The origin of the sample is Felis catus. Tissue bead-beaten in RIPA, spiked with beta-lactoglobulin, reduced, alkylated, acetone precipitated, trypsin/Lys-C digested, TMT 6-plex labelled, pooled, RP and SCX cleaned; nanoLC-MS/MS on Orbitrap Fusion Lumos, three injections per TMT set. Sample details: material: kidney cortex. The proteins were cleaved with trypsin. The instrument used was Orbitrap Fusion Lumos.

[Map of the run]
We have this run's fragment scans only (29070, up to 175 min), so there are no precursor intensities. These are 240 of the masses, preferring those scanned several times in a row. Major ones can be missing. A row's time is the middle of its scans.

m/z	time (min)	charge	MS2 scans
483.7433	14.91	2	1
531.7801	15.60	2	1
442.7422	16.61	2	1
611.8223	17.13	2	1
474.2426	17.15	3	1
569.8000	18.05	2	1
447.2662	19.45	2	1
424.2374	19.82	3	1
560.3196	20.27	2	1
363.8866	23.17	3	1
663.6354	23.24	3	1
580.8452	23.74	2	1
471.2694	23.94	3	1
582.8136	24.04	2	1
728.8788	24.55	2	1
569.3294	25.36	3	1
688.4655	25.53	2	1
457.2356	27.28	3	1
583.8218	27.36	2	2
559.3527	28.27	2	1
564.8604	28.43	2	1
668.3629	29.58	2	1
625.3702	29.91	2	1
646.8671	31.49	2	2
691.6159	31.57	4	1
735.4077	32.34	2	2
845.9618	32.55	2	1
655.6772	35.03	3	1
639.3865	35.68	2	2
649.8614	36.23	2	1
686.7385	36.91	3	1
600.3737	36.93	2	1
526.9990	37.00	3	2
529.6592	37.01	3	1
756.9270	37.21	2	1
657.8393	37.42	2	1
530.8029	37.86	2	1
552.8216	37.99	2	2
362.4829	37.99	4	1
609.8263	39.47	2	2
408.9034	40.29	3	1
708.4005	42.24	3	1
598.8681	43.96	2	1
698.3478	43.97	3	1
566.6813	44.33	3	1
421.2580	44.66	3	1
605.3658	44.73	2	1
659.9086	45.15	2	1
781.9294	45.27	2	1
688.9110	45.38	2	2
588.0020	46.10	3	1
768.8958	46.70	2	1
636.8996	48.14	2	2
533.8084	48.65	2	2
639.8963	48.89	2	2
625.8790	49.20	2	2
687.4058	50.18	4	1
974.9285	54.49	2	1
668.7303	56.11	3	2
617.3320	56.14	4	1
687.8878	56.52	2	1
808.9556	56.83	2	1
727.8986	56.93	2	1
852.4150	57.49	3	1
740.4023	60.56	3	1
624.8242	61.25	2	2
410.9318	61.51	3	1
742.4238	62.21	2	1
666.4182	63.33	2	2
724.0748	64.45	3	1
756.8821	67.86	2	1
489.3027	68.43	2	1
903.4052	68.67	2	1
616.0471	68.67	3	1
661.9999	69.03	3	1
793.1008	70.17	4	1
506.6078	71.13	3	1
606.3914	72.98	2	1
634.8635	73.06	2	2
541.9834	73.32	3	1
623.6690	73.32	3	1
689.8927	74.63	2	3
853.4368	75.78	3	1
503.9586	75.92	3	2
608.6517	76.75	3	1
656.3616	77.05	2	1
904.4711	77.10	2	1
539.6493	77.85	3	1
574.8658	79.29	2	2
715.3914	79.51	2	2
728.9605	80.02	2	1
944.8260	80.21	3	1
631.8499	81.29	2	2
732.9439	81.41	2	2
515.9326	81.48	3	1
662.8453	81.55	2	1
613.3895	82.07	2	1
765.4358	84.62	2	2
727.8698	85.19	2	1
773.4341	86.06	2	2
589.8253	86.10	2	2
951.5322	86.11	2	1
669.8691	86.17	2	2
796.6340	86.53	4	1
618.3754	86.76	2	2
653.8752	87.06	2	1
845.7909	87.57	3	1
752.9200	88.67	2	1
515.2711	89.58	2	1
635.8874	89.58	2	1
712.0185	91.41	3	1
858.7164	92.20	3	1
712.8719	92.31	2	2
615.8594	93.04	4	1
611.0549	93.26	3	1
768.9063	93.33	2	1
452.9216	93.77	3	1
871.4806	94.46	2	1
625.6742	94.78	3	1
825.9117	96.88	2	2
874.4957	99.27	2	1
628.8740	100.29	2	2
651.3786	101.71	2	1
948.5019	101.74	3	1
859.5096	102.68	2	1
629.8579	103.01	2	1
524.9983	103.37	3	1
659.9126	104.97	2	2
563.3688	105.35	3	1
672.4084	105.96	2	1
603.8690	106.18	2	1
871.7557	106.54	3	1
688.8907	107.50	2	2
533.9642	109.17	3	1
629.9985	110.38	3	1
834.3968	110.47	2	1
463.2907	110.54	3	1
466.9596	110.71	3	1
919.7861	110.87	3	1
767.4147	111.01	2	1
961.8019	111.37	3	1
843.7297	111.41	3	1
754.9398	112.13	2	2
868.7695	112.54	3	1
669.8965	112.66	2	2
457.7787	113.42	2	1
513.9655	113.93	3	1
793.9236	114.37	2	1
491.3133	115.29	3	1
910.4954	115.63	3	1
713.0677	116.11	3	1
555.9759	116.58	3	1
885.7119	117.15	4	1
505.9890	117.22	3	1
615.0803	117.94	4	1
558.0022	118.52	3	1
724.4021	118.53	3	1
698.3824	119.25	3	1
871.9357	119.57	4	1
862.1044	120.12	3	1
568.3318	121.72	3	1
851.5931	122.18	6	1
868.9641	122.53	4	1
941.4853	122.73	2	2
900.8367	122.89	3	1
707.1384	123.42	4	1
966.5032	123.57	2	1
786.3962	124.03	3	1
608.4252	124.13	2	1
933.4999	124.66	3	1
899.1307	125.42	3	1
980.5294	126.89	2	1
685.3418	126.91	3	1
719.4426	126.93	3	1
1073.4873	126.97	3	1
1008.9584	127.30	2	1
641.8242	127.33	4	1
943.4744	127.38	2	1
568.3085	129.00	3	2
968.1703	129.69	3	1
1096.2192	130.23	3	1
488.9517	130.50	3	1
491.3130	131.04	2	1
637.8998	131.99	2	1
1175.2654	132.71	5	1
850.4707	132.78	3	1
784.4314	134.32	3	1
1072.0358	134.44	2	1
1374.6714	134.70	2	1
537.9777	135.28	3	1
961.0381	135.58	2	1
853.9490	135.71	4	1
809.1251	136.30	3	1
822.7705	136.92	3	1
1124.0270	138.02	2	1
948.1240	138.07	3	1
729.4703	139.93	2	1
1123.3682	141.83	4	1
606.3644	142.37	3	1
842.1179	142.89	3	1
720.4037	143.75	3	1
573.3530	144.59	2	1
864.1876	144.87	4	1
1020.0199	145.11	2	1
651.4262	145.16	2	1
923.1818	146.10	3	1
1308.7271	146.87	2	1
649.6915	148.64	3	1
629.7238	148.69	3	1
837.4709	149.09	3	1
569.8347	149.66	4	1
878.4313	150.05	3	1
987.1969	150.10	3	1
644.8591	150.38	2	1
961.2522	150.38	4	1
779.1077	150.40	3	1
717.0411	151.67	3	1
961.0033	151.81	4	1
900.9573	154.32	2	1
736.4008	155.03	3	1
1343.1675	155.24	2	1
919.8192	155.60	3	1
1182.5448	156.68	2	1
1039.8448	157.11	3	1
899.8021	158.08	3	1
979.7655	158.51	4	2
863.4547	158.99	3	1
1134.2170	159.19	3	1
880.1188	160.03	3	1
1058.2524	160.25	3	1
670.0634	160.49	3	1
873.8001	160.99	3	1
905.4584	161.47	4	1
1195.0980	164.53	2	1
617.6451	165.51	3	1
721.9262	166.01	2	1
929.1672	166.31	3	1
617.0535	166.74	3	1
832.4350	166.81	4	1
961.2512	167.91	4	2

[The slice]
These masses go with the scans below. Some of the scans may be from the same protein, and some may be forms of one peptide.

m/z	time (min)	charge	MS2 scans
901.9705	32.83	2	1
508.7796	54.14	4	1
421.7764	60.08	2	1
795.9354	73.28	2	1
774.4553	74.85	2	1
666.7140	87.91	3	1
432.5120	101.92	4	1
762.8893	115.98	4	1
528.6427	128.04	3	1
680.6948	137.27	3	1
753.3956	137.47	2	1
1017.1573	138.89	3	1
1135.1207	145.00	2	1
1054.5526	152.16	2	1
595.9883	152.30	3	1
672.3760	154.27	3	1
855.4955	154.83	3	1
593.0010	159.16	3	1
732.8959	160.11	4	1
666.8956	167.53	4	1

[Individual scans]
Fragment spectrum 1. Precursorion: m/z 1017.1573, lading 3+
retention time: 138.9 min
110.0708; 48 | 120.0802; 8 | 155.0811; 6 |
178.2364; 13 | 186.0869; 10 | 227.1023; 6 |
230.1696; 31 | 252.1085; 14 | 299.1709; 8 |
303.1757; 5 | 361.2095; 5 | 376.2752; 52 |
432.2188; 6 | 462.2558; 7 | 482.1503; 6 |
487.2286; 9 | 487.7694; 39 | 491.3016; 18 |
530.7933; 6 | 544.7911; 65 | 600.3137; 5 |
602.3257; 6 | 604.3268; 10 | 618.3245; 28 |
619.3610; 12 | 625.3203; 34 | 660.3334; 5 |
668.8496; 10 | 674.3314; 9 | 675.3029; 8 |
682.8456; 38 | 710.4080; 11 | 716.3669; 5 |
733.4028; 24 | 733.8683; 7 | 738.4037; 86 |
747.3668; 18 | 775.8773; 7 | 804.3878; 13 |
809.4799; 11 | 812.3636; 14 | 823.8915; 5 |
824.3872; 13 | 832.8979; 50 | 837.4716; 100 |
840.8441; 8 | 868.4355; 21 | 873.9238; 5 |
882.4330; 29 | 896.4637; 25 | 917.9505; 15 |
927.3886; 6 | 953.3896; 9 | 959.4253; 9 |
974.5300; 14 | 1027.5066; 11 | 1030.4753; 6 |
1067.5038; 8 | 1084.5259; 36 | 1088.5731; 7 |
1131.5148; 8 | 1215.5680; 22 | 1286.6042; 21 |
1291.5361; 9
Explained peaks:
m/z 376.2752: y1
m/z 491.3016: y2
m/z 619.3610: y3
m/z 733.4028: y4
m/z 896.4637: y5
m/z 1027.5066: y6
m/z 1084.5259: y7
m/z 1215.5680: y8
m/z 1286.6042: y9
m/z 361.2095: b1
m/z 462.2558: b2
m/z 625.3203: b3
m/z 738.4037: b4
m/z 837.4716: b5
m/z 974.5300: b6
m/z 487.7694: b6²⁺
m/z 1088.5731: b7
m/z 544.7911: b7²⁺
m/z 618.3245: b8²⁺
m/z 682.8456: b9²⁺
m/z 747.3668: b10²⁺
m/z 775.8773: b11²⁺
m/z 804.3878: b12²⁺
m/z 832.8979: b13²⁺
m/z 882.4330: b14²⁺
m/z 917.9505: b15²⁺
m/z 1067.5038: y7-NH3
m/z 674.3314: b9-NH3²⁺
m/z 823.8915: b13-H2O²⁺
m/z 824.3872: b13-NH3²⁺
m/z 873.9238: b14-NH3²⁺
m/z 710.4080: a4
m/z 809.4799: a5
m/z 252.1085: int. HN
m/z 110.0708: H immonium
m/z 120.0802: F immonium
m/z 230.1696: intact tag
Possible peptides:
1. [TMT6plex]-MTYLVHNFEEGGGVAMGMYNQDK[TMT6plex]: 99%

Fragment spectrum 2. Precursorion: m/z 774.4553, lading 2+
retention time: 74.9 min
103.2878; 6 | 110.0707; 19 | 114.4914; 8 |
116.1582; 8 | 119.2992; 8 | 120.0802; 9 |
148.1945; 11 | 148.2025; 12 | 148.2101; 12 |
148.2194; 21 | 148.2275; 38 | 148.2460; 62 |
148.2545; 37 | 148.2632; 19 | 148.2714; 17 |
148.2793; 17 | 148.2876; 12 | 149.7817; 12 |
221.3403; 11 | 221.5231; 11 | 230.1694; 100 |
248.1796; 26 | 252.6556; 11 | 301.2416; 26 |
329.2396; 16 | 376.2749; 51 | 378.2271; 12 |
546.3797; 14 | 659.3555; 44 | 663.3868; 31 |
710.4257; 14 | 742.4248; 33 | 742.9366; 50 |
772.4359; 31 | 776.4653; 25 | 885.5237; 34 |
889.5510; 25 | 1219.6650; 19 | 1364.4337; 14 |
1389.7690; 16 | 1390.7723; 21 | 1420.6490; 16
Explained peaks:
m/z 376.2749: y1
m/z 663.3868: y4
m/z 776.4653: y5
m/z 889.5510: y6
m/z 1219.6650: y9
m/z 329.2396: b1
m/z 659.3555: b4
m/z 772.4359: b5
m/z 885.5237: b6
m/z 301.2416: a1
m/z 230.1694: intact tag
Possible peptides:
1. [TMT6plex]-VSQDLIGTEK[TMT6plex]: 99%

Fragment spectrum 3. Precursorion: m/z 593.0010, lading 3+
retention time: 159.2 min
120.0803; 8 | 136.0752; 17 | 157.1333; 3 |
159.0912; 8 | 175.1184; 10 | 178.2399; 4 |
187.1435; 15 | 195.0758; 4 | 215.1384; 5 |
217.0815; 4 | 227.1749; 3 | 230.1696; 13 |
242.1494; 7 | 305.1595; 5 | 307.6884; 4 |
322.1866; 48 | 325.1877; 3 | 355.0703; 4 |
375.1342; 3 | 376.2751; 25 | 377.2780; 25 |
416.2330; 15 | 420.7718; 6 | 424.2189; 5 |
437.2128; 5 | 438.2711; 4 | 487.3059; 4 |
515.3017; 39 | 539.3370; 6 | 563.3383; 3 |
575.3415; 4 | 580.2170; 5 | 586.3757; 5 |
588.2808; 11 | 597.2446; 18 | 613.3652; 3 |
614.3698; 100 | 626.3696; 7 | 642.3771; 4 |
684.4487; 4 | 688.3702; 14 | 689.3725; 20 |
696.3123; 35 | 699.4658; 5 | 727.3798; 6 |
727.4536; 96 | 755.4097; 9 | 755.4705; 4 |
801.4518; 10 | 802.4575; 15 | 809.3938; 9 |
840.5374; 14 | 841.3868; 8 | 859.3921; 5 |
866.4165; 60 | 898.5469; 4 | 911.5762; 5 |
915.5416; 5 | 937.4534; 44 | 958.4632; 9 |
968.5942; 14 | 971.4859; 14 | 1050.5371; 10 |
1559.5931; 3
Explained peaks:
m/z 175.1184: y1
m/z 322.1866: y2
m/z 437.2128: y3
m/z 597.2446: y4
m/z 696.3123: y5
m/z 809.3938: y6
m/z 866.4165: y7
m/z 937.4534: y8
m/z 1050.5371: y9
m/z 416.2330: b2
m/z 515.3017: b3
m/z 614.3698: b4
m/z 727.4536: b5
m/z 840.5374: b6
m/z 911.5762: b7
m/z 968.5942: b8
m/z 305.1595: y2-NH3
m/z 580.2170: y4-NH3
m/z 487.3059: a3
m/z 586.3757: a4
m/z 227.1749: int. LL
m/z 242.1494: int. LAG
m/z 375.1342: int. VC[Carbamidomethyl]D
m/z 120.0803: F immonium
m/z 230.1696: intact tag
Possible peptides:
1. [TMT6plex]-ADVVLLAGIVC[Carbamidomethyl]DFR: 99%

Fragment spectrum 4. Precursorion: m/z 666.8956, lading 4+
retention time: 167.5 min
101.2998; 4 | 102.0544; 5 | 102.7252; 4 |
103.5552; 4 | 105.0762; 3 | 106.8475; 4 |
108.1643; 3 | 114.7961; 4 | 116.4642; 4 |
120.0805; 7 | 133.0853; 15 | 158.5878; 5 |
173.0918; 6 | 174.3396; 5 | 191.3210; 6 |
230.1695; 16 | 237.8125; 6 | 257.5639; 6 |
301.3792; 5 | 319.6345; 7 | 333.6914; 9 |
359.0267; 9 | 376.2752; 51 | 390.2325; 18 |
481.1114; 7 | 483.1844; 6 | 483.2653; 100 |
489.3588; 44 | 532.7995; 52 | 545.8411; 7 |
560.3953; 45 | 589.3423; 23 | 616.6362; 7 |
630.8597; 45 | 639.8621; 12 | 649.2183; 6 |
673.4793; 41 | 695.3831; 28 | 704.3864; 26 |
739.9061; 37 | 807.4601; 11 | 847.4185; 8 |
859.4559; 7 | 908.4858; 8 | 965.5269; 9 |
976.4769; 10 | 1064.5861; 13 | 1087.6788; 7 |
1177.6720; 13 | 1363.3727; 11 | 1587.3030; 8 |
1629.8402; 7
Explained peaks:
m/z 376.2752: y1
m/z 489.3588: y2
m/z 560.3953: y3
m/z 673.4793: y4
m/z 333.6914: b4²⁺
m/z 390.2325: b5²⁺
m/z 965.5269: b7
m/z 483.2653: b7²⁺
m/z 1064.5861: b8
m/z 532.7995: b8²⁺
m/z 1177.6720: b9
m/z 589.3423: b9²⁺
m/z 639.8621: b10²⁺
m/z 704.3864: b11²⁺
m/z 739.9061: b12²⁺
m/z 630.8597: b10-H2O²⁺
m/z 695.3831: b11-H2O²⁺
m/z 102.0544: E immonium
m/z 230.1695: intact tag
Possible peptides:
1. [TMT6plex]-VHAELADVLTEAVVDSILAIK[TMT6plex]: 99%

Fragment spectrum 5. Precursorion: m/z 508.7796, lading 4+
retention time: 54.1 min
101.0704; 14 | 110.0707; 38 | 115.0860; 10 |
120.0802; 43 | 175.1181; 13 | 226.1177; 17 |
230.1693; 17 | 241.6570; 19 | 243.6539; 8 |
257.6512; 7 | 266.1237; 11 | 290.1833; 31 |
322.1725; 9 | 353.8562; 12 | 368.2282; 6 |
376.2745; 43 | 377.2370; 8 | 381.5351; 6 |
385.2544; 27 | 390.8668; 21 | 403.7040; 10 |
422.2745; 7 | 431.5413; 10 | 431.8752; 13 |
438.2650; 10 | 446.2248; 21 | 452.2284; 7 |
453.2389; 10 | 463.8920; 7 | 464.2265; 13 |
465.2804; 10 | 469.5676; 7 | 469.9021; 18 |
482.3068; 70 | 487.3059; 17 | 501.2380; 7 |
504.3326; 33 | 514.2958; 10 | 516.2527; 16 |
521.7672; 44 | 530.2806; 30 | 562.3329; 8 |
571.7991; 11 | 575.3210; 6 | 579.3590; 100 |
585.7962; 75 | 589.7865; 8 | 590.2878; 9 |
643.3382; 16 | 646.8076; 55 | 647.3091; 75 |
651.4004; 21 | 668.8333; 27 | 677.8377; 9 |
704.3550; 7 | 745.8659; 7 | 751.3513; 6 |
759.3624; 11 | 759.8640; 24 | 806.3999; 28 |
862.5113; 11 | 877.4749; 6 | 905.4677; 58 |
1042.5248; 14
Explained peaks:
m/z 175.1181: y1
m/z 385.2544: y3
m/z 482.3068: y4
m/z 241.6570: y4²⁺
m/z 579.3590: y5
m/z 290.1833: y5²⁺
m/z 862.5113: y8
m/z 377.2370: b1
m/z 514.2958: b2
m/z 257.6512: b2²⁺
m/z 643.3382: b3
m/z 322.1725: b3²⁺
m/z 806.3999: b4
m/z 403.7040: b4²⁺
m/z 905.4677: b5
m/z 453.2389: b5²⁺
m/z 1042.5248: b6
m/z 521.7672: b6²⁺
m/z 585.7962: b7²⁺
m/z 390.8668: b7³⁺
m/z 677.8377: b9²⁺
m/z 452.2284: b9³⁺
m/z 368.2282: y3-NH3
m/z 465.2804: y4-NH3
m/z 562.3329: y5-NH3
m/z 668.8333: b9-H2O²⁺
m/z 877.4749: a5
m/z 226.1177: int. QP
m/z 266.1237: int. HQ
m/z 575.3210: int. PSVPPP
m/z 101.0704: Q immonium
m/z 110.0707: H immonium
m/z 120.0802: F immonium
m/z 230.1693: intact tag
Possible peptides:
1. [TMT6plex]-FHEYVHQPSVPPPLR: 99%

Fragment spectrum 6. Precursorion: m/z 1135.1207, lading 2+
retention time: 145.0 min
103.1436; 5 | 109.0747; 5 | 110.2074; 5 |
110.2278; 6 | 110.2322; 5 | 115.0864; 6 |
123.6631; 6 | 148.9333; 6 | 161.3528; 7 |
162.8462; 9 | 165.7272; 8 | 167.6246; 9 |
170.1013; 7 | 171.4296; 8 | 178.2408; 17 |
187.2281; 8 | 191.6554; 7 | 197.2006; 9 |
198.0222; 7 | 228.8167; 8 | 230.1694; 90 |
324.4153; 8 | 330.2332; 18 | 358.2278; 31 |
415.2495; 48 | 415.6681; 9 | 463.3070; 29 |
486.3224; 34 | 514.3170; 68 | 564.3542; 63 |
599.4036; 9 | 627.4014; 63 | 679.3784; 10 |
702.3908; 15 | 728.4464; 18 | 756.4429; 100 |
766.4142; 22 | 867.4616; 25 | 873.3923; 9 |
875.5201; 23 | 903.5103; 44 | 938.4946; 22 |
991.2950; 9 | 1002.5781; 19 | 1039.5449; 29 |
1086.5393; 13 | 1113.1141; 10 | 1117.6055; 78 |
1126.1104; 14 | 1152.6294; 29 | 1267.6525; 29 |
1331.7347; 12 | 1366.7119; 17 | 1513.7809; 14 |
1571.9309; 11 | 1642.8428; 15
Explained peaks:
m/z 463.3070: y2
m/z 564.3542: y3
m/z 679.3784: y4
m/z 766.4142: y5
m/z 867.4616: y6
m/z 938.4946: y7
m/z 1039.5449: y8
m/z 1152.6294: y9
m/z 1267.6525: y10
m/z 1366.7119: y11
m/z 1513.7809: y12
m/z 1642.8428: y13
m/z 358.2278: b1
m/z 415.2495: b2
m/z 514.3170: b3
m/z 627.4014: b4
m/z 756.4429: b5
m/z 903.5103: b6
m/z 1002.5781: b7
m/z 1117.6055: b8
m/z 1331.7347: b10
m/z 330.2332: a1
m/z 486.3224: a3
m/z 599.4036: a4
m/z 728.4464: a5
m/z 875.5201: a6
m/z 1126.1104: parent-H2O²⁺
m/z 230.1694: intact tag
Possible peptides:
1. [TMT6plex]-QGVLEFVDITATSDTSK[TMT6plex]: 99%

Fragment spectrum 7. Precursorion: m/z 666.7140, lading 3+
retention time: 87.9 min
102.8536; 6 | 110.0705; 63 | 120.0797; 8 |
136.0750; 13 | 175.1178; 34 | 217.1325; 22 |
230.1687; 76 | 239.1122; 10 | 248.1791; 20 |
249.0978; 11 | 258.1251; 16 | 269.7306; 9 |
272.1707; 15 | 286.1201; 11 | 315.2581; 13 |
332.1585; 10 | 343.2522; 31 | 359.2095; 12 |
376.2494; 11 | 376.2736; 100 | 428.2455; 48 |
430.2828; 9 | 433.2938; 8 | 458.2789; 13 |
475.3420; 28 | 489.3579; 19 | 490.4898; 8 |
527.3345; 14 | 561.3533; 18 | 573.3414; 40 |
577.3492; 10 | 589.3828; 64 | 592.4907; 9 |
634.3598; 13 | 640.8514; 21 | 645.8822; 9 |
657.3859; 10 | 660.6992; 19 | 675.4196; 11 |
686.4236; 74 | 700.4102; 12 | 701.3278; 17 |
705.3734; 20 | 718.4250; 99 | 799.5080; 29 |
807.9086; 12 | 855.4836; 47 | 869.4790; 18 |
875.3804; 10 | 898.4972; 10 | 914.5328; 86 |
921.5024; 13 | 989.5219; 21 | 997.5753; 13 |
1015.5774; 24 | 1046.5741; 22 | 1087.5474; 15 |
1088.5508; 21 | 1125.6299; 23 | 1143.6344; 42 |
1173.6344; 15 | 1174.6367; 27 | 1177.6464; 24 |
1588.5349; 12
Explained peaks: no assignments
Possible peptides: unassigned

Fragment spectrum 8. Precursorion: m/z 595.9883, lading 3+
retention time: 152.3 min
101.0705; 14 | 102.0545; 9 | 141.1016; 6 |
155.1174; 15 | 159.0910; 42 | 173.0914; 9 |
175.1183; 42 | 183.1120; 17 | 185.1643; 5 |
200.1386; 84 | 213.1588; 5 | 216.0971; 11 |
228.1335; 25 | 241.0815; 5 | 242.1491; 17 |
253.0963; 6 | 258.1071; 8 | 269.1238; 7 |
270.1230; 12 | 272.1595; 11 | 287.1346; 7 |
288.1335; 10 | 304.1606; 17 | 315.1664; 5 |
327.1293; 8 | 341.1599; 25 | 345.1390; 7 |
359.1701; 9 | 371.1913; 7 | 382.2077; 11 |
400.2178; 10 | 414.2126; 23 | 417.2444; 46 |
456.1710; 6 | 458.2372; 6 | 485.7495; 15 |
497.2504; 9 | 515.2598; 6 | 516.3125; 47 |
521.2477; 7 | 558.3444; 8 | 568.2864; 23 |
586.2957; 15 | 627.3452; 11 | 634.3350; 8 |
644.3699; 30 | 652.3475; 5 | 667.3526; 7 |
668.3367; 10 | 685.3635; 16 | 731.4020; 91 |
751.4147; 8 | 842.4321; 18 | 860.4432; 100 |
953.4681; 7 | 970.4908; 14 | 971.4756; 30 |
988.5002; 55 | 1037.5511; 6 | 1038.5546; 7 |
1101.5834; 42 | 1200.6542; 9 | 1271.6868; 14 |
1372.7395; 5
Explained peaks:
m/z 175.1183: y1
m/z 304.1606: y2
m/z 417.2444: y3
m/z 516.3125: y4
m/z 644.3699: y5
m/z 731.4020: y6
m/z 860.4432: y7
m/z 988.5002: y8
m/z 1101.5834: y9
m/z 1200.6542: y10
m/z 1271.6868: y11
m/z 1372.7395: y12
m/z 228.1335: b2
m/z 414.2126: b3
m/z 515.2598: b4
m/z 586.2957: b5
m/z 685.3635: b6
m/z 287.1346: y2-NH3
m/z 400.2178: y3-NH3
m/z 627.3452: y5-NH3
m/z 842.4321: y7-H2O
m/z 970.4908: y8-H2O
m/z 971.4756: y8-NH3
m/z 485.7495: y8-H2O²⁺
m/z 497.2504: b4-H2O
m/z 568.2864: b5-H2O
m/z 667.3526: b6-H2O
m/z 668.3367: b6-NH3
m/z 200.1386: a2
m/z 173.0914: int. TA
m/z 185.1643: int. VL-CO
m/z 213.1588: int. VL
m/z 216.0971: int. SQ
m/z 242.1491: int. LQ
m/z 258.1071: int. QE
m/z 270.1230: int. WT-H2O
m/z 272.1595: int. TAV
m/z 288.1335: int. WT
m/z 315.1664: int. SQV
m/z 327.1293: int. QES-H2O
m/z 341.1599: int. WTA-H2O
m/z 345.1390: int. QES
m/z 359.1701: int. WTA
m/z 371.1913: int. LQE
m/z 458.2372: int. WTAV
m/z 101.0705: Q immonium
m/z 102.0545: E immonium
m/z 159.0910: W immonium
Possible peptides:
1. NLWTAVLQESQVLER: 99%

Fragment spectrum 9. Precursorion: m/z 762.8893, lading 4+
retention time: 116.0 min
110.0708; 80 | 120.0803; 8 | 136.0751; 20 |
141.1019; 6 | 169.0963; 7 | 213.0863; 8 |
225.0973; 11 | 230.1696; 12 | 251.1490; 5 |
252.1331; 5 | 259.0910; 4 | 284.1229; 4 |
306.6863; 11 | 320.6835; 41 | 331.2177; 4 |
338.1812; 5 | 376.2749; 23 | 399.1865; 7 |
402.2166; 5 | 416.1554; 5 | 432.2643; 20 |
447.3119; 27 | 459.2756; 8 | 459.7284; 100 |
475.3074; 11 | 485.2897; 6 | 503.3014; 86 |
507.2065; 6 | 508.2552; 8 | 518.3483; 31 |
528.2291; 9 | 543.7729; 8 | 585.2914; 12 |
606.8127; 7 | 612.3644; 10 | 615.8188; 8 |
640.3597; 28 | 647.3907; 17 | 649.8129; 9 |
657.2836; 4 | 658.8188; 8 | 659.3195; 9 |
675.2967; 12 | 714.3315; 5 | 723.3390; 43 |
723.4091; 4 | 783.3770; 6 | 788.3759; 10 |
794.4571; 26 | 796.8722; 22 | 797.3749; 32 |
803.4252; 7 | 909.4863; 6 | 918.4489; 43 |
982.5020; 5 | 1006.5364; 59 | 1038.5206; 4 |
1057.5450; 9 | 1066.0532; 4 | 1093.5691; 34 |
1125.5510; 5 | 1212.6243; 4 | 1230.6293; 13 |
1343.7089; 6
Explained peaks:
m/z 376.2749: y1
m/z 447.3119: y2
m/z 518.3483: y3
m/z 647.3907: y4
m/z 794.4571: y5
m/z 909.4863: y6
m/z 1006.5364: y7
m/z 1093.5691: y8
m/z 1230.6293: y9
m/z 615.8188: y9²⁺
m/z 1343.7089: y10
m/z 1066.0532: y17²⁺
m/z 331.2177: b1
m/z 432.2643: b2
m/z 503.3014: b3
m/z 640.3597: b4
m/z 320.6835: b4²⁺
m/z 803.4252: b5
m/z 402.2166: b5²⁺
m/z 918.4489: b6
m/z 459.7284: b6²⁺
m/z 508.2552: b7²⁺
m/z 543.7729: b8²⁺
m/z 658.8188: b10²⁺
m/z 723.3390: b11²⁺
m/z 796.8722: b12²⁺
m/z 1212.6243: y9-H2O
m/z 606.8127: y9-H2O²⁺
m/z 485.2897: b3-H2O
m/z 585.2914: b9-H2O²⁺
m/z 649.8129: b10-H2O²⁺
m/z 714.3315: b11-H2O²⁺
m/z 475.3074: a3
m/z 612.3644: a4
m/z 141.1019: int. PA-CO
m/z 169.0963: int. PA
m/z 213.0863: int. DP
m/z 225.0973: int. HS
m/z 251.1490: int. LH
m/z 259.0910: int. EE
m/z 284.1229: int. DPA
m/z 338.1812: int. LHS
m/z 399.1865: int. PATE
m/z 416.1554: int. HYD
m/z 507.2065: int. TEEF
m/z 528.2291: int. PATEE
m/z 675.2967: int. PATEEF
m/z 110.0708: H immonium
m/z 120.0803: F immonium
m/z 136.0751: Y immonium
m/z 230.1696: intact tag
m/z 659.3195: b10²⁺ 13C
m/z 797.3749: b12²⁺ 13C
Possible peptides:
1. [TMT6plex]-TTAHYDPATEEFILHSPDFEAAK[TMT6plex]: 99%

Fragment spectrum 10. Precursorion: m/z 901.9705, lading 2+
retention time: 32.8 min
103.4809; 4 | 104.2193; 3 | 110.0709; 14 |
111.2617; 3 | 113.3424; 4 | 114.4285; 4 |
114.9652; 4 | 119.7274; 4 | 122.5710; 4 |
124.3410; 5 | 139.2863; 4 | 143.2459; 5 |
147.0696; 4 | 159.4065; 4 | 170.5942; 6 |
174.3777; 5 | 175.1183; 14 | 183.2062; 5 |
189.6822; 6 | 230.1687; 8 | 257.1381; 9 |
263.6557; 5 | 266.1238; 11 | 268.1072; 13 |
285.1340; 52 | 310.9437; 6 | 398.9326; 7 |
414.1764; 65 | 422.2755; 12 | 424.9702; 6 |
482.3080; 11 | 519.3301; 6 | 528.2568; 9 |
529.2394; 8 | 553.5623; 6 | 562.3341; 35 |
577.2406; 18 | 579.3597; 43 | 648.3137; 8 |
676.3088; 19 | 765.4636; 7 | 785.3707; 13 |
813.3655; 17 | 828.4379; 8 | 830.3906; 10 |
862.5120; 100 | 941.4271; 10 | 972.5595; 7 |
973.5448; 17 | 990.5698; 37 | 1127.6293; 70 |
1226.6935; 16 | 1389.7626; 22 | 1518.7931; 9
Relative to scan 5, the neutral mass is about 229.16 Da lighter. The peaks in common include that scan's y1, y4, y5 and y8. Moved by the same mass: scan 5's b2 to 285.1340, b3 to 414.1764, b4 to 577.2406, b5 to 676.3088, b6 to 813.3655.
Explained peaks:
m/z 175.1183: y1
m/z 482.3080: y4
m/z 579.3597: y5
m/z 765.4636: y7
m/z 862.5120: y8
m/z 990.5698: y9
m/z 1127.6293: y10
m/z 1226.6935: y11
m/z 1389.7626: y12
m/z 1518.7931: y13
m/z 828.4379: y14²⁺
m/z 285.1340: b2
m/z 414.1764: b3
m/z 577.2406: b4
m/z 676.3088: b5
m/z 813.3655: b6
m/z 941.4271: b7
m/z 562.3341: y5-NH3
m/z 972.5595: y9-H2O
m/z 973.5448: y9-NH3
m/z 257.1381: a2
m/z 648.3137: a5
m/z 785.3707: a6
m/z 266.1238: int. HQ
m/z 528.2568: int. YVHQ
m/z 529.2394: int. HEYV
m/z 110.0709: H immonium
Possible peptides:
1. FHEYVHQPSVPPPLR: 99%

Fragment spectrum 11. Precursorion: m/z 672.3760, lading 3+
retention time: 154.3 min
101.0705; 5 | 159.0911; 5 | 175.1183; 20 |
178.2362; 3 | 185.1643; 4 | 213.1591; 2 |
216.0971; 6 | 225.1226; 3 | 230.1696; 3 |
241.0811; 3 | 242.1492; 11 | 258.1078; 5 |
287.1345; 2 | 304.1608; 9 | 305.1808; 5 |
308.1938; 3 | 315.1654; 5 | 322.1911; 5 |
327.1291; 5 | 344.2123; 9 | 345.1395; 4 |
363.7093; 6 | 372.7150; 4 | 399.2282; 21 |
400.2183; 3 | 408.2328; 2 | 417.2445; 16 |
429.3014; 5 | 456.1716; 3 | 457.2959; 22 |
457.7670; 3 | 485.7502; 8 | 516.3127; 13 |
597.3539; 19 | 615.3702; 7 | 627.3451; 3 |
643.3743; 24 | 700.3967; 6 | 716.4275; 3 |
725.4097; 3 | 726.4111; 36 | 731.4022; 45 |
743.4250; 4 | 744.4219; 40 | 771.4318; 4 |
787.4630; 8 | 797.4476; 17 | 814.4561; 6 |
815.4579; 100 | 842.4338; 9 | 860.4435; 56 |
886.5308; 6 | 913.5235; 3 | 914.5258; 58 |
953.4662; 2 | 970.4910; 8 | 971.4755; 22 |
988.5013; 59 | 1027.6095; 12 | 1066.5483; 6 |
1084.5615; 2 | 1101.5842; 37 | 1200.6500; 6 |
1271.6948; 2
Relative to scan 8, this peptide measures about 229.16 Da heavier. Recurring here: scan 8's y3, y4, y6, y7, y8, y9, y10 and y11. Shifted by that mass: scan 8's b2 to 457.2959, b3 to 643.3743, b4 to 744.4219, b5 to 815.4579, b6 to 914.5258.
Explained peaks:
m/z 175.1183: y1
m/z 304.1608: y2
m/z 417.2445: y3
m/z 516.3127: y4
m/z 731.4022: y6
m/z 860.4435: y7
m/z 988.5013: y8
m/z 1101.5842: y9
m/z 1200.6500: y10
m/z 1271.6948: y11
m/z 344.2123: b1
m/z 457.2959: b2
m/z 643.3743: b3
m/z 744.4219: b4
m/z 815.4579: b5
m/z 914.5258: b6
m/z 1027.6095: b7
m/z 287.1345: y2-NH3
m/z 400.2183: y3-NH3
m/z 627.3451: y5-NH3
m/z 842.4338: y7-H2O
m/z 970.4910: y8-H2O
m/z 971.4755: y8-NH3
m/z 485.7502: y8-H2O²⁺
m/z 1084.5615: y9-NH3
m/z 726.4111: b4-H2O
m/z 797.4476: b5-H2O
m/z 429.3014: a2
m/z 716.4275: a4
m/z 787.4630: a5
m/z 886.5308: a6
m/z 185.1643: int. VL-CO
m/z 213.1591: int. VL
m/z 216.0971: int. SQ
m/z 242.1492: int. LQ
m/z 258.1078: int. QE
m/z 315.1654: int. SQV
m/z 327.1291: int. QES-H2O
m/z 345.1395: int. QES
m/z 101.0705: Q immonium
m/z 159.0911: W immonium
m/z 230.1696: intact tag
Possible peptides:
1. [TMT6plex]-NLWTAVLQESQVLER: 99%

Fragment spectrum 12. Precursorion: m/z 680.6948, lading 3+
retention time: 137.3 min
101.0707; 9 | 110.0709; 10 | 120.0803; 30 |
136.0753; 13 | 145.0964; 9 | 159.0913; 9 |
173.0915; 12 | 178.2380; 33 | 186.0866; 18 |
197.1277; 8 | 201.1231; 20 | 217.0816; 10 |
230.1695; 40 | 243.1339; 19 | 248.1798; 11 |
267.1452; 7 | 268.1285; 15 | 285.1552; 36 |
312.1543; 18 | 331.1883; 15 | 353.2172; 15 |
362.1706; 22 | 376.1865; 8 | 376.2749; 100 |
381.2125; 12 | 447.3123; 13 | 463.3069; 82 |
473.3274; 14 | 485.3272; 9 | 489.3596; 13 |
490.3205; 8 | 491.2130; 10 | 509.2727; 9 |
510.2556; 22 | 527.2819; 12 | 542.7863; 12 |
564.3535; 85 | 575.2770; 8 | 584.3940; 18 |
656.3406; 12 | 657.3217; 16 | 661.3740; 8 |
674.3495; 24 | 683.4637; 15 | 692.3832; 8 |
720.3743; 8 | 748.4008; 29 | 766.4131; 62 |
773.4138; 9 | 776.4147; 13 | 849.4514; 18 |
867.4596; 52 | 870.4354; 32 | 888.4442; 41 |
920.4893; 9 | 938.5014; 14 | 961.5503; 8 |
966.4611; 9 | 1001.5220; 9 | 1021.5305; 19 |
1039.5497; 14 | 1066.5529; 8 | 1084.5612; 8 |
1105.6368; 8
Compared with scan 6, this peptide measures about 229.16 Da lighter. The peaks in common include that scan's y2, y3, y5, y6, y7 and y8. Moved by the same mass: that scan's b2 to 186.0866, b3 to 285.1552, b5 to 527.2819, b6 to 674.3495, b7 to 773.4138.
Explained peaks:
m/z 376.2749: y1
m/z 463.3069: y2
m/z 564.3535: y3
m/z 766.4131: y5
m/z 867.4596: y6
m/z 938.5014: y7
m/z 1039.5497: y8
m/z 186.0866: b2
m/z 285.1552: b3
m/z 527.2819: b5
m/z 674.3495: b6
m/z 773.4138: b7
m/z 888.4442: b8
m/z 1001.5220: b9
m/z 661.3740: y4-H2O
m/z 331.1883: y4-H2O²⁺
m/z 748.4008: y5-H2O
m/z 849.4514: y6-H2O
m/z 920.4893: y7-H2O
m/z 1021.5305: y8-H2O
m/z 267.1452: b3-H2O
m/z 268.1285: b3-NH3
m/z 381.2125: b4-NH3
m/z 509.2727: b5-H2O
m/z 510.2556: b5-NH3
m/z 656.3406: b6-H2O
m/z 657.3217: b6-NH3
m/z 870.4354: b8-H2O
m/z 1084.5612: b10-H2O
m/z 101.0707: a1
m/z 145.0964: int. TA-CO
m/z 173.0915: int. TA
m/z 217.0816: int. DT
m/z 243.1339: int. LE
m/z 362.1706: int. FVD
m/z 376.1865: int. EFV
m/z 491.2130: int. EFVD
m/z 120.0803: F immonium
m/z 230.1695: intact tag
Possible peptides:
1. QGVLEFVDITATSDTSK[TMT6plex]: 99%

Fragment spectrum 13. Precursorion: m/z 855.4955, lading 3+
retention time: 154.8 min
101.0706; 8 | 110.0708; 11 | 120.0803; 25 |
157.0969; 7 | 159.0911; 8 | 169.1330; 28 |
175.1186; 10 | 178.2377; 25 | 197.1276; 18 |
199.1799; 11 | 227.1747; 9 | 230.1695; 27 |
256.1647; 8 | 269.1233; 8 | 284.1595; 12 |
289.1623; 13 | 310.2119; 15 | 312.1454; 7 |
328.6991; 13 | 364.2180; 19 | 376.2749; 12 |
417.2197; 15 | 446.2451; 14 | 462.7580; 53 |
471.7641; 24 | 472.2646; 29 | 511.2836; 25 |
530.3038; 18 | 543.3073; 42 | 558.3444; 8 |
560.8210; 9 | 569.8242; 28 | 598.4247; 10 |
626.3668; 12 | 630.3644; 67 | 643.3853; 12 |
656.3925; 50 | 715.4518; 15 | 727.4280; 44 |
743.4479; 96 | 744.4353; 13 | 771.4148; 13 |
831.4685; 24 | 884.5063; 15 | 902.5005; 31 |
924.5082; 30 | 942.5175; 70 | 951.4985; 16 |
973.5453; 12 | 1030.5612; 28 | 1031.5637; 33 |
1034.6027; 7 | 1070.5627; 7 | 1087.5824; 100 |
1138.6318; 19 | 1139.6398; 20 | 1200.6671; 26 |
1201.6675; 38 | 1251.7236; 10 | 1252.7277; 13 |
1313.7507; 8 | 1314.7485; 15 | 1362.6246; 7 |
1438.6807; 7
Explained peaks:
m/z 175.1186: y1
m/z 289.1623: y2
m/z 417.2197: y3
m/z 530.3038: y4
m/z 643.3853: y5
m/z 744.4353: y6
m/z 831.4685: y7
m/z 902.5005: y8
m/z 973.5453: y9
m/z 1030.5612: y10
m/z 1087.5824: y11
m/z 1200.6671: y12
m/z 1313.7507: y13
m/z 543.3073: b3
m/z 656.3925: b4
m/z 727.4280: b5
m/z 942.5175: b7
m/z 1138.6318: b9
m/z 1251.7236: b10
m/z 626.3668: y5-NH3
m/z 1070.5627: y11-NH3
m/z 924.5082: b7-H2O
m/z 169.1330: int. PV-CO
m/z 197.1276: int. PV
m/z 199.1799: int. LL-CO
m/z 227.1747: int. LL
m/z 284.1595: int. SPV
m/z 310.2119: int. PVL
m/z 101.0706: Q immonium
m/z 230.1695: intact tag
m/z 1031.5637: y10 13C
m/z 1139.6398: b9 13C
m/z 1201.6675: y12 13C
m/z 1252.7277: b10 13C
Possible peptides:
1. [TMT6plex]-NAQIAQSPVLLLGGAASTLLQNR: 99%

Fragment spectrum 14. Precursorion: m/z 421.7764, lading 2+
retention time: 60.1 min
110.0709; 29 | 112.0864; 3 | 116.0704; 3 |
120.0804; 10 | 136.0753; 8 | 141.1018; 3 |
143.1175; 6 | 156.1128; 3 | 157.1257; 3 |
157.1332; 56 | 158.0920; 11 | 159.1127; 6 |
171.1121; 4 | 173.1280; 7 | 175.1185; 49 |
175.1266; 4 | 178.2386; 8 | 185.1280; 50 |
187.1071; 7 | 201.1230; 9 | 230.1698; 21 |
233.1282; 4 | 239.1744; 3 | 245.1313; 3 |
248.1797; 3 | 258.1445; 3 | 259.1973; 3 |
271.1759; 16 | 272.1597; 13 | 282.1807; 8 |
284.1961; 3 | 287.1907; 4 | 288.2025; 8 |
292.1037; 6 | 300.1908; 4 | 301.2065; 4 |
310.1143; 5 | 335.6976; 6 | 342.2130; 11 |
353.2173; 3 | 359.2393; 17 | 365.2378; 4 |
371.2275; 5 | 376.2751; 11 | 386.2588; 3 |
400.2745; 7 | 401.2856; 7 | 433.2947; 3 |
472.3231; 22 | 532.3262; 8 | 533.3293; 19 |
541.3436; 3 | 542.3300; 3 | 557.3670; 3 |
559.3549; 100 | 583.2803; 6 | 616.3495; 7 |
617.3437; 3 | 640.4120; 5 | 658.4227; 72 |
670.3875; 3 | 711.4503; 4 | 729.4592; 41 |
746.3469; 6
Explained peaks:
m/z 175.1185: y1
m/z 288.2025: y2
m/z 359.2393: y3
m/z 472.3231: y4
m/z 559.3549: y5
m/z 658.4227: y6
m/z 729.4592: y7
m/z 365.2378: y7²⁺
m/z 185.1280: b2
m/z 284.1961: b3
m/z 371.2275: b4
m/z 158.0920: y1-NH3
m/z 271.1759: y2-NH3
m/z 342.2130: y3-NH3
m/z 541.3436: y5-H2O
m/z 542.3300: y5-NH3
m/z 640.4120: y6-H2O
m/z 711.4503: y7-H2O
m/z 353.2173: b4-H2O
m/z 157.1332: a2
m/z 143.1175: int. AV-CO
m/z 159.1127: int. VS-CO
m/z 171.1121: int. AV
m/z 173.1280: int. SI-CO
m/z 187.1071: int. VS
m/z 201.1230: int. SI
m/z 258.1445: int. AVS
m/z 272.1597: int. SIA
m/z 282.1807: int. VSI-H2O
m/z 300.1908: int. VSI
m/z 112.0864: R-NH3 immonium
Possible peptides:
1. LAVSIALR: 99%

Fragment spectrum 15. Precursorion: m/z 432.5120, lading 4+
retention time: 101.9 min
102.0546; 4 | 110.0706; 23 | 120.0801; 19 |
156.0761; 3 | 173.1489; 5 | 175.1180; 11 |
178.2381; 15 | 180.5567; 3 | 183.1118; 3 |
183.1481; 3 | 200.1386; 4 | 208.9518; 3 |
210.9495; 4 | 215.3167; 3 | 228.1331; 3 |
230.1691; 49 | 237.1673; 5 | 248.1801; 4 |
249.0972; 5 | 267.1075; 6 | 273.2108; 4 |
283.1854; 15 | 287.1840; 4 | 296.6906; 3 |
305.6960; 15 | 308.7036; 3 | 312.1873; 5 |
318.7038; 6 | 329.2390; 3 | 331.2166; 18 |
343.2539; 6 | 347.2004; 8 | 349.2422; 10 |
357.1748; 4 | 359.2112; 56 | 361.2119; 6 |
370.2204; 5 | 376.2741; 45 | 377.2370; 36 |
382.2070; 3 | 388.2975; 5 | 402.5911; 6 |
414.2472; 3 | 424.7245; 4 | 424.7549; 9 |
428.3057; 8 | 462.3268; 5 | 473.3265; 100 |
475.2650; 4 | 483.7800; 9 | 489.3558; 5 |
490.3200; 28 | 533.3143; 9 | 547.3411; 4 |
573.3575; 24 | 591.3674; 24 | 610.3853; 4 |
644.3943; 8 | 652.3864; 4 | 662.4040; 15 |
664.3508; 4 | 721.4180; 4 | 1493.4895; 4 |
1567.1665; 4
Explained peaks:
m/z 376.2741: y1
m/z 473.3265: y2
m/z 237.1673: y2²⁺
m/z 610.3853: y3
m/z 305.6960: y3²⁺
m/z 370.2204: y4²⁺
m/z 483.7800: y6²⁺
m/z 533.3143: y7²⁺
m/z 377.2370: b1
m/z 490.3200: b2
m/z 591.3674: b3
m/z 662.4040: b4
m/z 721.4180: y4-H2O
m/z 361.2119: y4-H2O²⁺
m/z 475.2650: y6-NH3²⁺
m/z 573.3575: b3-H2O
m/z 644.3943: b4-H2O
m/z 349.2422: a1
m/z 462.3268: a2
m/z 200.1386: int. NL-CO
m/z 228.1331: int. NL
m/z 249.0972: int. EH-H2O
m/z 267.1075: int. EH
m/z 357.1748: int. NLE
m/z 102.0546: E immonium
m/z 110.0706: H immonium
m/z 120.0801: F immonium
m/z 230.1691: intact tag
Possible peptides:
1. [TMT6plex]-FLTAVNLEHPK[TMT6plex]: 99%

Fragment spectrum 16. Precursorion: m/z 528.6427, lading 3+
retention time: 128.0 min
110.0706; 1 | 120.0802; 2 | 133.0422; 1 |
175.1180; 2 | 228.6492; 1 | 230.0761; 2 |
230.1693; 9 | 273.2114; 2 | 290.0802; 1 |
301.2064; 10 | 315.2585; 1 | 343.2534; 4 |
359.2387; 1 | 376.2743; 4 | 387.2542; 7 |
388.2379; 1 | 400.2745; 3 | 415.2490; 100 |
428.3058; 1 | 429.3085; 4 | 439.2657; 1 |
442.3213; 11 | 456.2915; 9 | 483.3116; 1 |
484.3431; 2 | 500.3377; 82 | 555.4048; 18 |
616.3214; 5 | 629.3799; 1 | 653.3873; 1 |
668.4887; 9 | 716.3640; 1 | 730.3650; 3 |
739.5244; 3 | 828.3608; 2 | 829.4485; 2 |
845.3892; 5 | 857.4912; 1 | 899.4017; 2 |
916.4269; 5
Explained peaks:
m/z 175.1180: y1
m/z 359.2387: y3
m/z 456.2915: y4
m/z 228.6492: y4²⁺
m/z 616.3214: y5
m/z 730.3650: y6
m/z 845.3892: y7
m/z 916.4269: y8
m/z 343.2534: b1
m/z 442.3213: b2
m/z 555.4048: b3
m/z 668.4887: b4
m/z 739.5244: b5
m/z 439.2657: y4-NH3
m/z 828.3608: y7-NH3
m/z 899.4017: y8-NH3
m/z 315.2585: a1
m/z 133.0422: C(cam) immonium
m/z 230.1693: intact tag
Possible peptides:
1. [TMT6plex]-LVILAN[Deamidated]NC[Carbamidomethyl]PALR: 85%
2. [TMT6plex]-LVILANN[Deamidated]C[Carbamidomethyl]PALR: 10%
The doubt is over which residue is modified.

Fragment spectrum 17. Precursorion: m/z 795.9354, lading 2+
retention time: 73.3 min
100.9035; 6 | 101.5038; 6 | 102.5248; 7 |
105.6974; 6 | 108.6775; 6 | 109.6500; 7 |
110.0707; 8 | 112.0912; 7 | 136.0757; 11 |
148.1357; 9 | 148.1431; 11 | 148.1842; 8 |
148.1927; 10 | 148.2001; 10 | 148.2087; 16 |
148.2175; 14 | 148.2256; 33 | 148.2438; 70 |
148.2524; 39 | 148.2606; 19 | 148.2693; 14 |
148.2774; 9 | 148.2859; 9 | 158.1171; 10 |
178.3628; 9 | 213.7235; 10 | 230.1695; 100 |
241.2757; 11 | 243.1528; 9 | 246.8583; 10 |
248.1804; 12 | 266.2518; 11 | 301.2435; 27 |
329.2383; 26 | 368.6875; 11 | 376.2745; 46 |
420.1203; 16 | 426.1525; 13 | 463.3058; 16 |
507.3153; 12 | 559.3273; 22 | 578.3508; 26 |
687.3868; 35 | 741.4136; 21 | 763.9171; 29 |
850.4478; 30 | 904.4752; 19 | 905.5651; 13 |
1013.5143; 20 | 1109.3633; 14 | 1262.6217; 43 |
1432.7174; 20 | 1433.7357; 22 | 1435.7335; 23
Explained peaks:
m/z 376.2745: y1
m/z 507.3153: y2
m/z 578.3508: y3
m/z 741.4136: y4
m/z 904.4752: y5
m/z 1262.6217: y8
m/z 329.2383: b1
m/z 559.3273: b3
m/z 687.3868: b4
m/z 850.4478: b5
m/z 1013.5143: b6
m/z 301.2435: a1
m/z 136.0757: Y immonium
m/z 230.1695: intact tag
Possible peptides:
1. [TMT6plex]-VTEQYYAMK[TMT6plex]: 99%

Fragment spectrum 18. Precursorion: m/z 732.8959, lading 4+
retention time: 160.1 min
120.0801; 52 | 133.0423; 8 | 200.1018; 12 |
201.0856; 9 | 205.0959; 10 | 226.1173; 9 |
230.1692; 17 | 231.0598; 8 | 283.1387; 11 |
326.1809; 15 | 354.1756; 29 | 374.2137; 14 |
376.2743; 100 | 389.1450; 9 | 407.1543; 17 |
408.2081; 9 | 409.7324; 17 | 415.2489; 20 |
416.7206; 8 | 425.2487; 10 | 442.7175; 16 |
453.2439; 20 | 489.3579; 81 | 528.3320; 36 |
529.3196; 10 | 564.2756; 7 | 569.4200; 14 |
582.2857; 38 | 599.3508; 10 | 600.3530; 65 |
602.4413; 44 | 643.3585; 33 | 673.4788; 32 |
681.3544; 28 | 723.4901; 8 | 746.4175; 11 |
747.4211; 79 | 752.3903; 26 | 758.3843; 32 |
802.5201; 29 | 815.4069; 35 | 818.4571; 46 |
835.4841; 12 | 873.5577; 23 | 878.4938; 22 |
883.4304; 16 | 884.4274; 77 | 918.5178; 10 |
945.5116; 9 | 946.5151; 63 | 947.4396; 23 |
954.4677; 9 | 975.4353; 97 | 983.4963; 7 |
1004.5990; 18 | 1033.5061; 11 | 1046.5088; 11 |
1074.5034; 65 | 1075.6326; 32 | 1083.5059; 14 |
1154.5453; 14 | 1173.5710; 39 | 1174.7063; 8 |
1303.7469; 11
Explained peaks:
m/z 376.2743: y1
m/z 489.3579: y2
m/z 602.4413: y3
m/z 673.4788: y4
m/z 802.5201: y5
m/z 873.5577: y6
m/z 1004.5990: y7
m/z 1075.6326: y8
m/z 1174.7063: y9
m/z 1303.7469: y10
m/z 878.4938: y16²⁺
m/z 415.2489: b2
m/z 528.3320: b3
m/z 643.3585: b4
m/z 758.3843: b5
m/z 815.4069: b6
m/z 975.4353: b7
m/z 1074.5034: b8
m/z 1173.5710: b9
m/z 529.3196: y8-H2O²⁺
m/z 947.4396: a7
m/z 1046.5088: a8
m/z 200.1018: int. AGA
m/z 201.0856: int. AE
m/z 226.1173: int. PGA
m/z 231.0598: int. DD
m/z 283.1387: int. PGAG
m/z 354.1756: int. PGAGA
m/z 453.2439: int. PGAGAV
m/z 133.0423: C(cam) immonium
m/z 230.1692: intact tag
Possible peptides:
1. [TMT6plex]-NAIDDGC[Carbamidomethyl]VVPGAGAVEVAMAEALIK[TMT6plex]: 99%

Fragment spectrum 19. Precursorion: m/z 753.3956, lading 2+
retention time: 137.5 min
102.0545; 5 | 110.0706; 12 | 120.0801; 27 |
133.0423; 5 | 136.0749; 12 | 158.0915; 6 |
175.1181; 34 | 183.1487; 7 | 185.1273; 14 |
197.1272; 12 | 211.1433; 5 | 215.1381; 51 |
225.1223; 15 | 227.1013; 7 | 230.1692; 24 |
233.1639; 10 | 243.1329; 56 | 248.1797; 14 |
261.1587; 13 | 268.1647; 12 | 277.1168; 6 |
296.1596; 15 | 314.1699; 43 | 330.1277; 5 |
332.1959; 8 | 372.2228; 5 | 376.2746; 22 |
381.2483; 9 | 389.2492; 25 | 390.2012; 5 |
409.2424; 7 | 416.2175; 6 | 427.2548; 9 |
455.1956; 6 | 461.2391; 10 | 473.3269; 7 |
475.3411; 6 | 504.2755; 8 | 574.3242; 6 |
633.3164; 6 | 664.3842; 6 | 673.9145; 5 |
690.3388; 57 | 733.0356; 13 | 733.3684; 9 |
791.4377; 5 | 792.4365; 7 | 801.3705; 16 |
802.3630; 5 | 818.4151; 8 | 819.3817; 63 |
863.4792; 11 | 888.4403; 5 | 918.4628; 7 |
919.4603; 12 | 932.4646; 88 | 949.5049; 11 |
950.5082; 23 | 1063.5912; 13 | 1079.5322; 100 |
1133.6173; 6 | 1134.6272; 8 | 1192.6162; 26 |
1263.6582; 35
Explained peaks:
m/z 175.1181: y1
m/z 389.2492: y3
m/z 504.2755: y4
m/z 633.3164: y5
m/z 690.3388: y6
m/z 819.3817: y7
m/z 932.4646: y8
m/z 1079.5322: y9
m/z 1192.6162: y10
m/z 1263.6582: y11
m/z 243.1329: b2
m/z 314.1699: b3
m/z 427.2548: b4
m/z 574.3242: b5
m/z 158.0915: y1-NH3
m/z 372.2228: y3-NH3
m/z 801.3705: y7-H2O
m/z 225.1223: b2-H2O
m/z 296.1596: b3-H2O
m/z 409.2424: b4-H2O
m/z 102.0545: a1
m/z 215.1381: a2
m/z 185.1273: int. LA
m/z 233.1639: int. LF-CO
m/z 261.1587: int. LF
m/z 332.1959: int. ALF
m/z 390.2012: int. FLE
m/z 120.0801: F immonium
Possible peptides:
1. ELALFLEGEDTLR: 99%

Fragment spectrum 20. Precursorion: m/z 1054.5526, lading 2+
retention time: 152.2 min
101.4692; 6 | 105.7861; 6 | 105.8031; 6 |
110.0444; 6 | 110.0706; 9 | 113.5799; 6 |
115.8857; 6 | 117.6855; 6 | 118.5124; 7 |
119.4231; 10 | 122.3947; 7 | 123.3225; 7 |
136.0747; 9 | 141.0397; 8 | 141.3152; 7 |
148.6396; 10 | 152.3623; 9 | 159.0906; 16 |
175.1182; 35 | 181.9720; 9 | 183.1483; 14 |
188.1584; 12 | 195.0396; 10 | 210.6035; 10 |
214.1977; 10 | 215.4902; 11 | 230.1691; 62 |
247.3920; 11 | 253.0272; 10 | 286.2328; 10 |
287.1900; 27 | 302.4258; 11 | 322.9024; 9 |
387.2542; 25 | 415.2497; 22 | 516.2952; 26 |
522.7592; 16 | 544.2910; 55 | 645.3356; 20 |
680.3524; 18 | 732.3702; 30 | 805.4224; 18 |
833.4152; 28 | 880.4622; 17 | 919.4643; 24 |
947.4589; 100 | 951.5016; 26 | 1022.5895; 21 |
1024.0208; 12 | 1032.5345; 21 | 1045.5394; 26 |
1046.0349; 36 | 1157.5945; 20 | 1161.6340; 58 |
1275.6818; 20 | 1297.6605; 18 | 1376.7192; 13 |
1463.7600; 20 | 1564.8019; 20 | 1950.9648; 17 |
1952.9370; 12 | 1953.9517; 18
Explained peaks:
m/z 175.1182: y1
m/z 680.3524: y5
m/z 880.4622: y7
m/z 951.5016: y8
m/z 1161.6340: y10
m/z 1275.6818: y11
m/z 1376.7192: y12
m/z 1463.7600: y13
m/z 1564.8019: y14
m/z 287.1900: b1
m/z 415.2497: b2
m/z 544.2910: b3
m/z 645.3356: b4
m/z 732.3702: b5
m/z 833.4152: b6
m/z 947.4589: b7
m/z 1157.5945: b9
m/z 1297.6605: b11-H2O
m/z 387.2542: a2
m/z 516.2952: a3
m/z 805.4224: a6
m/z 919.4643: a7
m/z 1045.5394: parent-H2O²⁺
m/z 1046.0349: parent-NH3²⁺
m/z 159.0906: W immonium
m/z 230.1691: intact tag
Possible peptides:
1. [TMT6plex]-GQETSTNPIASIFAWTR: 99%

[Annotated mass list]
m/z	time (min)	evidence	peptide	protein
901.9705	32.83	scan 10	FHEYVHQPSVPPPLR	ACOX3
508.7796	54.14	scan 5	[TMT6plex]-FHEYVHQPSVPPPLR	ACOX3
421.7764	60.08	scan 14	LAVSIALR	ACOX3
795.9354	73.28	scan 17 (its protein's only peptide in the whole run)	[TMT6plex]-VTEQYYAMK[TMT6plex]	PRKACB (rests on one peptide)
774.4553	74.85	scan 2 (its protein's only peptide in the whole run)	[TMT6plex]-VSQDLIGTEK[TMT6plex]	IKBIP (rests on one peptide)
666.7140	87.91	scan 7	unassigned	-
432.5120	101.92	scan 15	[TMT6plex]-FLTAVNLEHPK[TMT6plex]	GSTK1
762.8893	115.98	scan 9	[TMT6plex]-TTAHYDPATEEFILHSPDFEAAK[TMT6plex]	ACOX3
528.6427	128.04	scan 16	[TMT6plex]-LVILAN[Deamidated]NC[Carbamidomethyl]PALR (site uncertain)	RPL30
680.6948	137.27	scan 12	QGVLEFVDITATSDTSK[TMT6plex]	GLRX
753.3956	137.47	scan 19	ELALFLEGEDTLR	ACOX3
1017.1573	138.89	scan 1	[TMT6plex]-MTYLVHNFEEGGGVAMGMYNQDK[TMT6plex]	IDH1
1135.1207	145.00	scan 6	[TMT6plex]-QGVLEFVDITATSDTSK[TMT6plex]	GLRX
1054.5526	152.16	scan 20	[TMT6plex]-GQETSTNPIASIFAWTR	IDH1
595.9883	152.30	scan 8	NLWTAVLQESQVLER	ACOX3
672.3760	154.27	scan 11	[TMT6plex]-NLWTAVLQESQVLER	ACOX3
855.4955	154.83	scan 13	[TMT6plex]-NAQIAQSPVLLLGGAASTLLQNR	ILVBL
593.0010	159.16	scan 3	[TMT6plex]-ADVVLLAGIVC[Carbamidomethyl]DFR	ILVBL
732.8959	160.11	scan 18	[TMT6plex]-NAIDDGC[Carbamidomethyl]VVPGAGAVEVAMAEALIK[TMT6plex]	CCT6A
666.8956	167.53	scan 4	[TMT6plex]-VHAELADVLTEAVVDSILAIK[TMT6plex]	CCT6A

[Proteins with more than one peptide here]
- Scans 1 and 20: 2 peptides of Isocitrate dehydrogenase [NADP] (IDH1, A0ABI7YFB6). These scans cover residues 165-187 and 333-349 of its 425 residues.
- Scans 3 and 13: 2 peptides of 2-hydroxyacyl-CoA lyase 2 (ILVBL, A0ABI7ZW44). These scans cover residues 135-157 and 375-388 of its 662 residues.
- Scans 4 and 18: 2 peptides of Chaperonin containing TCP1 subunit 6A (CCT6A, A0ABI7XM07). These scans cover residues 160-180 and 400-424 of its 531 residues.
- Scans 5, 8, 9, 10, 11, 14 and 19: 5 peptides of Acyl-coenzyme A oxidase (ACOX3, A0ABI7Z2U2). These scans cover residues 34-46, 172-194, 321-328, 571-585 and 665-679 of its 700 residues.